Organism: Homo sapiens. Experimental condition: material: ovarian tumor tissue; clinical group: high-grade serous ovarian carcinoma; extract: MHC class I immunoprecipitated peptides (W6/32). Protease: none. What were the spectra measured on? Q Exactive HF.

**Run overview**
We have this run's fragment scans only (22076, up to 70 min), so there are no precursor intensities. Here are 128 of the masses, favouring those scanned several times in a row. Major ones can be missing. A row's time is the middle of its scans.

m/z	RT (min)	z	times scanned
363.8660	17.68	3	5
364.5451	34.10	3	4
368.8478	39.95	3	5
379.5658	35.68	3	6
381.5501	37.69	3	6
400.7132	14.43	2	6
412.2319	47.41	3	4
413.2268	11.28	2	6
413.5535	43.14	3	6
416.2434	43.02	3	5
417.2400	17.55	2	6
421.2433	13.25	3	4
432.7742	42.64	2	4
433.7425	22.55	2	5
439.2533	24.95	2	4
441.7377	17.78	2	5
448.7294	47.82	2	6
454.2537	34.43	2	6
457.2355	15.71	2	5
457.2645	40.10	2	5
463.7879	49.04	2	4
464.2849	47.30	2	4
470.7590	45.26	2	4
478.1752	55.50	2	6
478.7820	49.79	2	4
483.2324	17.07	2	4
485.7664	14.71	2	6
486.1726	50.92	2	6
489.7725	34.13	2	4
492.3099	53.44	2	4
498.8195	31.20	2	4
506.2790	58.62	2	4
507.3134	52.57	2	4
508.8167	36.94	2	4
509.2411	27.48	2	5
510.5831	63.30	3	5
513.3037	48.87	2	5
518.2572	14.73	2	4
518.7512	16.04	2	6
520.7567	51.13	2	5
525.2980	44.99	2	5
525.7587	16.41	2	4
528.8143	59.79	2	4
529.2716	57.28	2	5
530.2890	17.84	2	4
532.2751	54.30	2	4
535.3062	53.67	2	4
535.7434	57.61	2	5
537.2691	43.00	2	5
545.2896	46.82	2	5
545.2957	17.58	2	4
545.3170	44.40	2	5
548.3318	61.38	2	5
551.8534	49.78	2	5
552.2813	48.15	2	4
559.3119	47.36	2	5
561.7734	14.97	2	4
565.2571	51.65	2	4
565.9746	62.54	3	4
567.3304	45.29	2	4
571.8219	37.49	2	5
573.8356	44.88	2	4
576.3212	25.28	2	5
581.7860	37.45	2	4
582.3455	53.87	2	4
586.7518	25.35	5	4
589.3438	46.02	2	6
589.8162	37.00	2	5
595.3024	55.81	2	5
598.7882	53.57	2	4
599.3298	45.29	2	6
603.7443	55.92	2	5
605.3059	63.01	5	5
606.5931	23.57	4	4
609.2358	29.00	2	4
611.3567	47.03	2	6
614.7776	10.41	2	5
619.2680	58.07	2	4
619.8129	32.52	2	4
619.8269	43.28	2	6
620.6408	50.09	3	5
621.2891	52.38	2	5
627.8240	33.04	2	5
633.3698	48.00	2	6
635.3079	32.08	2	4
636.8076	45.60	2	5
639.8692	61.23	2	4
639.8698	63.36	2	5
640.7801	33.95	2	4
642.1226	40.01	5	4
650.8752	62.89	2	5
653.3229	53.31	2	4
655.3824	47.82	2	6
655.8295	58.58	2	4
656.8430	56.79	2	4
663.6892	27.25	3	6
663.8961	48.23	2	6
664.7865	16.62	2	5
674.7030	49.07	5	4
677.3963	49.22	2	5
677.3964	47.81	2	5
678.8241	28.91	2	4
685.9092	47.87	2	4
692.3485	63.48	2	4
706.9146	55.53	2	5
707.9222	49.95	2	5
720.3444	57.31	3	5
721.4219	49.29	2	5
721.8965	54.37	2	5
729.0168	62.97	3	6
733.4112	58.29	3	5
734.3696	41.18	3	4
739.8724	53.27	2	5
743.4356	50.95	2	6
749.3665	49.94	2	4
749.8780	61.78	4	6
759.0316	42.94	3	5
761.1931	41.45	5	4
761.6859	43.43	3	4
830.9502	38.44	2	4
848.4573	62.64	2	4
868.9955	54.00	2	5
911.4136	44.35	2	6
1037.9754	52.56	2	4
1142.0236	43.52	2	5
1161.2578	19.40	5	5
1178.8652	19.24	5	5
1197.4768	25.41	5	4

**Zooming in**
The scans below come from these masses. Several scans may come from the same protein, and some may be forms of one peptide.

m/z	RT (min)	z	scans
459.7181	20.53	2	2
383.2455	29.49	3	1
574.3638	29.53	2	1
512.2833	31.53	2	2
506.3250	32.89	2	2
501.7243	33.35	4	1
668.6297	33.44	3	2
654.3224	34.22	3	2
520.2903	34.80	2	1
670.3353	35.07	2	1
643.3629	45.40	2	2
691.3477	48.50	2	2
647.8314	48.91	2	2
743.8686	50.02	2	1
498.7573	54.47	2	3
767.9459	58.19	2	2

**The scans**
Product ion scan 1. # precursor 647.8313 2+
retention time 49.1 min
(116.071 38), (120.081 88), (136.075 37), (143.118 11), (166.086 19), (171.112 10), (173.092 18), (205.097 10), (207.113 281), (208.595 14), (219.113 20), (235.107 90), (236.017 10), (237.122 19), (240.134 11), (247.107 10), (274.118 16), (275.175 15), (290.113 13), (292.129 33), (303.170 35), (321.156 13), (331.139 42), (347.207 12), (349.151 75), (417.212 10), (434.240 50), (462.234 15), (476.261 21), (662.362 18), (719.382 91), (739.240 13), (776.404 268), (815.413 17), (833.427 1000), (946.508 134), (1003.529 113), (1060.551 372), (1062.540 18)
Interpretation: SFGGLGGGSVRFGP, probability 99%
Protein: Keratin, type I cytoskeletal 19 (KRT19, P08727) (or a close relative)
Peak identities: y1 at 116.071; immonium F at 120.081; internal-GL-CO at 143.118; internal-GL at 171.112; y2 at 173.092; internal-FG at 205.097; a2 at 207.113; b2 at 235.107; b3-H2O at 274.118; b3 at 292.129; a4 at 321.156; b4-H2O at 331.139; b4 at 349.151; y9^2 at 417.212; a5 at 434.240; b5 at 462.234; y4 at 476.261; y6 at 662.362; y7 at 719.382; y8 at 776.404; y9-H2O at 815.413; y9 at 833.427; y10 at 946.508; y11 at 1003.529; y12 at 1060.551

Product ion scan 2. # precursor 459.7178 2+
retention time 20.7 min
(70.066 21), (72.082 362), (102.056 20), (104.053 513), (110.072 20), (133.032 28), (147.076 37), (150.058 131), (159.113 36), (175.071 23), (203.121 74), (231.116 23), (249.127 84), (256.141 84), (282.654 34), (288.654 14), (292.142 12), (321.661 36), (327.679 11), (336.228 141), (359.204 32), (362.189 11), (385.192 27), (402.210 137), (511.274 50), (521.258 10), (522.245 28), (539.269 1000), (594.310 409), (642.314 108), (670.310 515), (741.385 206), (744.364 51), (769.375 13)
Interpretation: SSARHMVM, probability 99%
Protein: Poly(U)-binding-splicing factor PUF60 (PUF60, Q9UHX1)
Peak identities: immonium V at 72.082; immonium M at 104.053; immonium H at 110.072; a2 at 147.076; y1 at 150.058; b2 at 175.071; y2-H2O at 231.116; y2 at 249.127; b7^2 at 385.192; b4 at 402.210; a5 at 511.274; b5-H2O at 521.258; b5-NH3 at 522.245; b5 at 539.269; a6 at 642.314; b6 at 670.310; a7 at 741.385; y6 at 744.364; b7 at 769.375

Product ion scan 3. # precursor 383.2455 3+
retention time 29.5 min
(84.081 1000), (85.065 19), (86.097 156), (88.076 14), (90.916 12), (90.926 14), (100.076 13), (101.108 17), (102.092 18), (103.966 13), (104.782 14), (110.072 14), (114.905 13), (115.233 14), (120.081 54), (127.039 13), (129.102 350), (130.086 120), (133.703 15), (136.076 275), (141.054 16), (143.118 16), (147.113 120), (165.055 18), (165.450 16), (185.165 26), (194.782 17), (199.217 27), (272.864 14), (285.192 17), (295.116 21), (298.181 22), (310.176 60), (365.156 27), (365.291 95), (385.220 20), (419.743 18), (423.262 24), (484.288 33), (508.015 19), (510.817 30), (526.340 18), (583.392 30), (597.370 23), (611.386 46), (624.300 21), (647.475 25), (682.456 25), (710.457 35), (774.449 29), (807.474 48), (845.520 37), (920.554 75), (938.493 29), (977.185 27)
Interpretation: KVIDRILYK, probability 95%
Protein: Splicing factor 3B subunit 1 (SF3B1, O75533)
Peak identities: immonium K-NH3 at 84.081; immonium L/I at 86.097; a1 at 101.108; y1-H2O at 129.102; y1-NH3 at 130.086; immonium Y at 136.076; y1 at 147.113; b5-NH3^2 at 298.181; y2 at 310.176; internal-IDR at 385.220; y3 at 423.262; internal-VIDR at 484.288; y6 at 807.474; y7 at 920.554

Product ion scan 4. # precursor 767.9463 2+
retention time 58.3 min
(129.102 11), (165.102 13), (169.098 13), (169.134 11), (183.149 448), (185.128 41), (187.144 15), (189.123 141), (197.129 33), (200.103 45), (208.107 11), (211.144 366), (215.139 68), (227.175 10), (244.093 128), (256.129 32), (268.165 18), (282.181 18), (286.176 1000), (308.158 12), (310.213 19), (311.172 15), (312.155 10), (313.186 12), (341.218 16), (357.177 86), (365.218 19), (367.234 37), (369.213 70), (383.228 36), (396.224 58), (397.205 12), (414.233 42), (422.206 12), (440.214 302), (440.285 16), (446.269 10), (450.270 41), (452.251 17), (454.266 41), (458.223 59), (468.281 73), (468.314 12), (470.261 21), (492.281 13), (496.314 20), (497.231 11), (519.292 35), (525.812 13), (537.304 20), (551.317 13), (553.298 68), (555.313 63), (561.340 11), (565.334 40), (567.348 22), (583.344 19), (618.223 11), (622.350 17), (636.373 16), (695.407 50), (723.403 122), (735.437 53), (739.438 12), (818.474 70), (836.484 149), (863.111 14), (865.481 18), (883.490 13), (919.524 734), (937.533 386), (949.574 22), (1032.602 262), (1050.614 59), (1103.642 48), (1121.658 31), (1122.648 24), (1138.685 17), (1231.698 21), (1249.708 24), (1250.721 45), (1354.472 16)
Interpretation: TPGLVSPALTLAQPLG, probability 99%
Protein: Poly(U)-binding-splicing factor PUF60 (PUF60, Q9UHX1)
Peak identities: internal-PA at 169.098; internal-PL-CO at 183.149; internal-AL at 185.128; internal-LT-CO at 187.144; y2 at 189.123; internal-LT-H2O at 197.129; internal-AQ at 200.103; internal-PL at 211.144; internal-LT at 215.139; b3 at 256.129; y3-H2O at 268.165; internal-PAL at 282.181; y3 at 286.176; internal-LAQ at 313.186; a4 at 341.218; internal-PGLV at 367.234; b4 at 369.213; internal-PALT at 383.228; y4-H2O at 396.224; y4-NH3 at 397.205; y4 at 414.233; a5 at 440.285; b5-H2O at 450.270; internal-PGLVS at 454.266; b5 at 468.281; internal-PALTL at 496.314; b6-H2O at 537.304; internal-PGLVSP at 551.317; b6 at 555.313; internal-PALTLA at 567.348; a8 at 695.407; b8 at 723.403; b9-H2O at 818.474; b9 at 836.484; b10-H2O at 919.524; b10 at 937.533; b11-H2O at 1032.602; b11 at 1050.614; b12-H2O at 1103.642; b12 at 1121.658; b13-H2O at 1231.698; b13 at 1249.708

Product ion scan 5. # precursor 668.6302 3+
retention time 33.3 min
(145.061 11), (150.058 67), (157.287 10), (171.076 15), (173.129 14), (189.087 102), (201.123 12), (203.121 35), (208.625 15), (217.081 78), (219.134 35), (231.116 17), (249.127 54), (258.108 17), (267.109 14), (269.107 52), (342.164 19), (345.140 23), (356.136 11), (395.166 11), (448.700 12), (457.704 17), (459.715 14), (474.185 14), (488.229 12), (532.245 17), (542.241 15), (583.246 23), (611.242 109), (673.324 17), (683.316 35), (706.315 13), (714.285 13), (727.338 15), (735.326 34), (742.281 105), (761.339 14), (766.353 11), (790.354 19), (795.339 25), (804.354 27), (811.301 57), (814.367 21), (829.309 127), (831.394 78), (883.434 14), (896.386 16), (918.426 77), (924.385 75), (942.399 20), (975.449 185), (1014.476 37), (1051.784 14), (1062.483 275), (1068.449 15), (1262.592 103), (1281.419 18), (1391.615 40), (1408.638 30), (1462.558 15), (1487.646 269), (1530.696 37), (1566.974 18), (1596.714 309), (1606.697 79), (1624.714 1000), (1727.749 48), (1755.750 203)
Relative to scan 2, this peptide measures about 1085.45 Da heavier. Recurring here: scan 2's y1 and y2. Moved by the same mass: scan 2's b4 to 1487.646 (b14 here), b5 to 1624.714 (b15 here), b6 to 1755.750 (b16 here).
Interpretation: SEQEHMSISGSSARHMVM, probability 99%
Protein: Poly(U)-binding-splicing factor PUF60 (PUF60, Q9UHX1)
Peak identities: internal-SG at 145.061; y1 at 150.058; internal-SI-CO at 173.129; a2 at 189.087; internal-SI at 201.123; b2 at 217.081; y2-H2O at 231.116; y2 at 249.127; internal-EQ at 258.108; internal-EH at 267.109; internal-HM at 269.107; b3 at 345.140; internal-HMS at 356.136; internal-QEH at 395.166; y8^2 at 459.715; b4 at 474.185; y9^2 at 488.229; a5 at 583.246; b5 at 611.242; y5 at 673.324; a6 at 714.285; y6-NH3 at 727.338; b14-H2O^2 at 735.326; b6 at 742.281; b15-NH3^2 at 804.354; b7-H2O at 811.301; y7-NH3 at 814.367; b7 at 829.309; y7 at 831.394; y8 at 918.426; b8-H2O at 924.385; b8 at 942.399; y9 at 975.449; y10 at 1062.483; b10-H2O at 1068.449; y12 at 1262.592; b14 at 1487.646; y14 at 1530.696; a15 at 1596.714; b15-H2O at 1606.697; b15 at 1624.714; a16 at 1727.749; b16 at 1755.750

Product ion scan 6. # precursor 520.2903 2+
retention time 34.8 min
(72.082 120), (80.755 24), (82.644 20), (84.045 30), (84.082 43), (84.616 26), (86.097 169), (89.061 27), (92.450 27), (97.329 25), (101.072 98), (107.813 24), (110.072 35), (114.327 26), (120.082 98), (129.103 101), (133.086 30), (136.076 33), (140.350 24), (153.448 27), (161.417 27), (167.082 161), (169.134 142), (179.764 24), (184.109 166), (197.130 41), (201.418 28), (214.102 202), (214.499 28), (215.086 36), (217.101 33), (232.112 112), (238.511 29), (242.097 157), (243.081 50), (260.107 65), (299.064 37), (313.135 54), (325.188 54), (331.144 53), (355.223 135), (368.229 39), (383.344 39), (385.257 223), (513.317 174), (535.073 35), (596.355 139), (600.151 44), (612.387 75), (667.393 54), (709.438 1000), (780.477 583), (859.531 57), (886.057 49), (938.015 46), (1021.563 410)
Interpretation: QMAPVQPRI, probability 99%
Protein: Laminin subunit alpha-5 (LAMA5, O15230)
Peak identities: immonium V at 72.082; immonium Q-NH3 at 84.045; immonium L/I at 86.097; a1 at 101.072; internal-PV-CO at 169.134; internal-PV at 197.130; a2 at 232.112; b2-H2O at 242.097; b2-NH3 at 243.081; b2 at 260.107; b3-H2O at 313.135; internal-PVQ at 325.188; b3 at 331.144; y6^2 at 355.223; y3-NH3 at 368.229; y3 at 385.257; y4 at 513.317; y5 at 612.387; y6 at 709.438; y7 at 780.477

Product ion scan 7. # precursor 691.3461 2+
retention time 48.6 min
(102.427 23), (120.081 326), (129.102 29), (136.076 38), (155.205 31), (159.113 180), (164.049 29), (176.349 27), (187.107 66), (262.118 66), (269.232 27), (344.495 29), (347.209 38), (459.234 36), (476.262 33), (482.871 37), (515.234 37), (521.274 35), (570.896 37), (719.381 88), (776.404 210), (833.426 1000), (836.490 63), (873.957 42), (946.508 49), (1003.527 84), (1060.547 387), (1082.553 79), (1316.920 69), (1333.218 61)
Against scan 1, this peptide measures about 87.03 Da heavier. Recurring here: that scan's y4, y7, y8, y9, y10, y11 and y12.
Interpretation: SSFGGLGGGSVRFGP, probability 99%
Protein: Keratin, type I cytoskeletal 19 (KRT19, P08727) (or a close relative)
Peak identities: immonium F at 120.081; internal-SV-CO at 159.113; internal-SV at 187.107; internal-FGG at 262.118; y4-NH3 at 459.234; y4 at 476.262; y7 at 719.381; y8 at 776.404; y9 at 833.426; y10 at 946.508; y11 at 1003.527; y12 at 1060.547

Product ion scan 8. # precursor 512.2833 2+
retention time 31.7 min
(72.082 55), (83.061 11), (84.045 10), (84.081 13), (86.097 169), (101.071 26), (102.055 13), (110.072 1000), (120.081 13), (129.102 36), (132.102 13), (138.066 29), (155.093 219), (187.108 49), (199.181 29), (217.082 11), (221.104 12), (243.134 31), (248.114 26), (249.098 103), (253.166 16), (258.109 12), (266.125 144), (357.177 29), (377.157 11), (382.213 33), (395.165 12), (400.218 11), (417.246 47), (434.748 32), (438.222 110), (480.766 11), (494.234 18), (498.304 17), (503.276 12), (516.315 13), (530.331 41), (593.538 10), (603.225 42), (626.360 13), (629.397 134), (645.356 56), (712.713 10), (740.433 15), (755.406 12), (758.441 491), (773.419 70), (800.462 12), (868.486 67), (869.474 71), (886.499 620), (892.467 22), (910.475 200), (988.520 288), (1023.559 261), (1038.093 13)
Interpretation: HQEVLREI, probability 99%
Protein: Antigen peptide transporter 2 (TAP2, Q03519)
Peak identities: immonium V at 72.082; immonium E-H2O at 84.045; immonium L/I at 86.097; immonium Q at 101.071; immonium E at 102.055; immonium H at 110.072; y1 at 132.102; y2-H2O at 243.134; b2-H2O at 248.114; b2-NH3 at 249.098; internal-QE at 258.109; b2 at 266.125; internal-QEV at 357.177; b3-H2O at 377.157; b6^2 at 382.213; b3 at 395.165; y3-NH3 at 400.218; y3 at 417.246; y7-H2O^2 at 434.748; b7-NH3^2 at 438.222; b4 at 494.234; internal-EVLR at 498.304; p-H2O^2 at 503.276; y4 at 530.331; y5 at 629.397; y6-H2O at 740.433; y6 at 758.441; y7-H2O at 868.486; y7-NH3 at 869.474; y7 at 886.499; b7 at 892.467; p at 1023.559

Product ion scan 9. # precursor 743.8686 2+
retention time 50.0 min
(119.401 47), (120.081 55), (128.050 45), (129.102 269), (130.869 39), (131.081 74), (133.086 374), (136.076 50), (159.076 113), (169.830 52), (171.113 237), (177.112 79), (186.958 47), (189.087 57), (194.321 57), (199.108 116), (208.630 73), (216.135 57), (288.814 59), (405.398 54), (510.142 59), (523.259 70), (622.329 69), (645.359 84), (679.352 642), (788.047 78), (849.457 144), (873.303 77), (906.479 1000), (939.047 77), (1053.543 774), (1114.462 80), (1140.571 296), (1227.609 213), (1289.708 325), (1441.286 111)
Interpretation: SATSSFGGLGGGSVRF, probability 99%
Protein: Keratin, type I cytoskeletal 19 (KRT19, P08727) (or a close relative)
Peak identities: immonium F at 120.081; a2 at 131.081; b2 at 159.076; internal-GL at 171.113; internal-TS at 189.087; y6 at 622.329; y7 at 679.352; y9 at 849.457; y10 at 906.479; y11 at 1053.543; y12 at 1140.571; y13 at 1227.609

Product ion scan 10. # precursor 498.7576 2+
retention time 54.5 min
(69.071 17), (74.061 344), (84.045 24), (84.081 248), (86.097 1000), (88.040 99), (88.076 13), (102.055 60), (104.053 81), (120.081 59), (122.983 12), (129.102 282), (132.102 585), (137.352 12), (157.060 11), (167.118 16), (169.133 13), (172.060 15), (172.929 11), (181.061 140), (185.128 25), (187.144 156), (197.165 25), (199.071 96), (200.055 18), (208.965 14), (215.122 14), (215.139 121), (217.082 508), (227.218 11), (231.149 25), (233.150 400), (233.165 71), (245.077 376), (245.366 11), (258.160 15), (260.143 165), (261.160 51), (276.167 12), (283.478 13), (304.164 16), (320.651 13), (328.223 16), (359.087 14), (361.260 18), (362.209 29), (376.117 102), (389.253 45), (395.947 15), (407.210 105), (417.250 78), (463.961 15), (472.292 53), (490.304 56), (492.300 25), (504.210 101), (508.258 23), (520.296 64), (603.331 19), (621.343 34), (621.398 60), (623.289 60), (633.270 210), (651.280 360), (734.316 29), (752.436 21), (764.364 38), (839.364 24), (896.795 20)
Interpretation: DEMKFITI, probability 99%
Protein: Annexin A8 (ANXA8, P13928) (or a close relative)
Peak identities: immonium T at 74.061; immonium E-H2O at 84.045; immonium K-NH3 at 84.081; immonium L/I at 86.097; a1 at 88.040; immonium E at 102.055; immonium M at 104.053; immonium F at 120.081; y1 at 132.102; y2-H2O at 215.139; a2 at 217.082; y2 at 233.150; internal-FI-CO at 233.165; b2 at 245.077; internal-MK at 260.143; internal-FI at 261.160; y3-H2O at 328.223; internal-FIT at 362.209; b3 at 376.117; internal-KFI at 389.253; internal-MKF at 407.210; internal-KFIT at 490.304; b4 at 504.210; internal-MKFI at 520.296; y5 at 621.398; a5 at 623.289; b5-H2O at 633.270; b5 at 651.280; y6 at 752.436; b6 at 764.364

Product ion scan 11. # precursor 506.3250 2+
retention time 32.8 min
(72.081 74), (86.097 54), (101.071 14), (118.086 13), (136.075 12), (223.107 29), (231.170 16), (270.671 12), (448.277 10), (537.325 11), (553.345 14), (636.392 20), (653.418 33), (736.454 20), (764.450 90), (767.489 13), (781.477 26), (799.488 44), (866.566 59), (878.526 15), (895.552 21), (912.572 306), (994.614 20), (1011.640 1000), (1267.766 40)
Interpretation: VQRRLQLV, probability 99%
Protein: Phenylalanine--tRNA ligase alpha subunit (FARSA, Q9Y285)
Peak identities: immonium V at 72.081; immonium L/I at 86.097; immonium Q at 101.071; y1 at 118.086; y2 at 231.170; b4^2 at 270.671; y7-NH3^2 at 448.277; b5-NH3 at 636.392; b5 at 653.418; b6-NH3 at 764.450; y6-NH3 at 767.489; b6 at 781.477; y7-NH3 at 895.552; y7 at 912.572; p at 1011.640

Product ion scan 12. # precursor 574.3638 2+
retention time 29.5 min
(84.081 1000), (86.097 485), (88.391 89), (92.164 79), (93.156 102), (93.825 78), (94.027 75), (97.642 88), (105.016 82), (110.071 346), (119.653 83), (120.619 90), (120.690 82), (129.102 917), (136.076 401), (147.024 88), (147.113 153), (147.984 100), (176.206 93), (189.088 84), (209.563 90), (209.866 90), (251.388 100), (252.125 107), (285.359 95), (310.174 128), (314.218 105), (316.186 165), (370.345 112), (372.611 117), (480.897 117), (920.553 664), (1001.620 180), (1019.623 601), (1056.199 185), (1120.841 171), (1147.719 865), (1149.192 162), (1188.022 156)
The same neutral mass as scan 3, in a different charge state and at about the same time. Recurring here: scan 3's y1, y2 and y7.
Interpretation: KVIDRILYK, probability 85%
Protein: Splicing factor 3B subunit 1 (SF3B1, O75533)
Peak identities: immonium K-NH3 at 84.081; immonium L/I at 86.097; y1-H2O at 129.102; immonium Y at 136.076; y1 at 147.113; y2 at 310.174; y7 at 920.553; b8 at 1001.620; y8 at 1019.623; p at 1147.719

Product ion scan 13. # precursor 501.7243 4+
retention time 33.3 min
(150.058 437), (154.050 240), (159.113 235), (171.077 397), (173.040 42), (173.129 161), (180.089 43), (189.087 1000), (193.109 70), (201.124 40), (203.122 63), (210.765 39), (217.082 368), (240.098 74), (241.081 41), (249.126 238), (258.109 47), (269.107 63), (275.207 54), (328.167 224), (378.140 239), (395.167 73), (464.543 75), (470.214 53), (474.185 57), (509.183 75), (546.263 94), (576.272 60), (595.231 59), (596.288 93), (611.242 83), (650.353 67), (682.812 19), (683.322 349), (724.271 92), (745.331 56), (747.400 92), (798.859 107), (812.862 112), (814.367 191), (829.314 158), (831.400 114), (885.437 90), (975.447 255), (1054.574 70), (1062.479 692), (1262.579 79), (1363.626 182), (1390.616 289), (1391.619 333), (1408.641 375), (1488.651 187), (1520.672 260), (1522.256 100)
Same neutral mass as scan 5, at another charge and at about the same time. Recurring here: that scan's b4, b5, b7, y1, y2, y7, y9 and y10.
Interpretation: SEQEHMSISGSSARHMVM, probability 99%
Protein: Poly(U)-binding-splicing factor PUF60 (PUF60, Q9UHX1)
Peak identities: y1 at 150.058; internal-SI-CO at 173.129; a2 at 189.087; internal-SI at 201.124; b2 at 217.082; internal-EQ-H2O at 240.098; y2 at 249.126; internal-EQ at 258.109; internal-HM at 269.107; internal-QEH at 395.167; b4 at 474.185; b5 at 611.242; b6-H2O at 724.271; b15^2 at 812.862; y7-NH3 at 814.367; b7 at 829.314; y7 at 831.400; y9 at 975.447; y10 at 1062.479

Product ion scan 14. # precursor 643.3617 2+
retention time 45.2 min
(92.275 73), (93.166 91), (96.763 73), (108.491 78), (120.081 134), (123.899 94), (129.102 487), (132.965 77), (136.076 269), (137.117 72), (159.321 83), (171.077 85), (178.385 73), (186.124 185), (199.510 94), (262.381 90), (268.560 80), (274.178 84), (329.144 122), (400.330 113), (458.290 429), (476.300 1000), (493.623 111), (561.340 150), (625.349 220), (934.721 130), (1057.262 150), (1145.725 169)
Interpretation: unidentified

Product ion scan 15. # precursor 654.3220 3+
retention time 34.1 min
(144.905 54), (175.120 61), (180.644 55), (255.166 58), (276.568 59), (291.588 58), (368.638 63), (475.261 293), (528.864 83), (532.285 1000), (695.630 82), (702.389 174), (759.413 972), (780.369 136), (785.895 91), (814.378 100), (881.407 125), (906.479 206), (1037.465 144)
Interpretation: SYRQSSATSSFGGLGGGSVR, probability 90%
Protein: Keratin, type I cytoskeletal 19 (KRT19, P08727) (or a close relative)
Peak identities: y1 at 175.120; y5 at 475.261; y6 at 532.285; y8 at 702.389; y9 at 759.413; b7 at 780.369; b8 at 881.407; y10 at 906.479; b10-H2O at 1037.465

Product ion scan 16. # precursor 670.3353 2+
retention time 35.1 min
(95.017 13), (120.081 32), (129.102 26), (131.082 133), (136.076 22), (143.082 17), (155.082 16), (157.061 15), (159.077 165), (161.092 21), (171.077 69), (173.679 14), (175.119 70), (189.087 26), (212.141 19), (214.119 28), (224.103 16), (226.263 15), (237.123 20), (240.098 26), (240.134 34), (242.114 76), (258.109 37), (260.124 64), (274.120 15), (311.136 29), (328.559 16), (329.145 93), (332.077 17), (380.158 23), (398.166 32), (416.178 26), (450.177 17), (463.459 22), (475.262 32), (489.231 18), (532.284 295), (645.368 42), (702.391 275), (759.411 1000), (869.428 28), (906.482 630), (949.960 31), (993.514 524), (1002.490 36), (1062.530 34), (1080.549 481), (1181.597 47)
Relative to scan 9, the neutral mass is about 147.07 Da lighter. Recurring here: scan 9's b2. Moved by the same mass: that scan's y6 to 475.262 (y5 here), y7 to 532.284 (y6 here), y9 to 702.391 (y8 here), y10 to 759.411 (y9 here), y11 to 906.482 (y10 here).
Interpretation: SATSSFGGLGGGSVR, probability 99%
Protein: Keratin, type I cytoskeletal 19 (KRT19, P08727) (or a close relative)
Peak identities: immonium F at 120.081; a2 at 131.082; b2 at 159.077; internal-TS-CO at 161.092; internal-TS-H2O at 171.077; y1 at 175.119; internal-TS at 189.087; b3-H2O at 242.114; b3 at 260.124; b4-H2O at 329.145; b5-H2O at 416.178; y5 at 475.262; y6 at 532.284; y7 at 645.368; y8 at 702.391; y9 at 759.411; y10 at 906.482; y11 at 993.514; y12-H2O at 1062.530; y12 at 1080.549; y13 at 1181.597

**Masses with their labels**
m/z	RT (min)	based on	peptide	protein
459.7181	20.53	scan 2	SSARHMVM	PUF60
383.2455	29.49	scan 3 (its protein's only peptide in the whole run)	KVIDRILYK	SF3B1 (rests on one peptide)
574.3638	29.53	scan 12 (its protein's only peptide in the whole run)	KVIDRILYK	SF3B1 (rests on one peptide)
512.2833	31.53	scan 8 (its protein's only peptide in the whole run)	HQEVLREI	TAP2 (rests on one peptide)
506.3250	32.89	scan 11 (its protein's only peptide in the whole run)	VQRRLQLV	FARSA (rests on one peptide)
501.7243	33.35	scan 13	SEQEHMSISGSSARHMVM	PUF60
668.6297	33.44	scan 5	SEQEHMSISGSSARHMVM	PUF60
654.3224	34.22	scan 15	SYRQSSATSSFGGLGGGSVR	KRT19 (or a close relative)
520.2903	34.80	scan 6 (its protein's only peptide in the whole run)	QMAPVQPRI	LAMA5 (rests on one peptide)
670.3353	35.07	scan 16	SATSSFGGLGGGSVR	KRT19 (or a close relative)
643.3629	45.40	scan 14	unknown	-
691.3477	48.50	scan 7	SSFGGLGGGSVRFGP	KRT19 (or a close relative)
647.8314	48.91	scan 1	SFGGLGGGSVRFGP	KRT19 (or a close relative)
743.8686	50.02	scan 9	SATSSFGGLGGGSVRF	KRT19 (or a close relative)
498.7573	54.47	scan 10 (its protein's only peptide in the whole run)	DEMKFITI	ANXA8 (or a close relative) (rests on one peptide)
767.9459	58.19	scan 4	TPGLVSPALTLAQPLG	PUF60

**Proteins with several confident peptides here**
- Scans 1, 7, 9, 15 and 16: 5 peptides of Keratin, type I cytoskeletal 19 (KRT19, P08727). These scans cover residues 5-27 of its 400 residues.
- Scans 2, 4, 5 and 13: 3 peptides of Poly(U)-binding-splicing factor PUF60 (PUF60, Q9UHX1). These scans cover residues 350-365 and 435-452 of its 559 residues.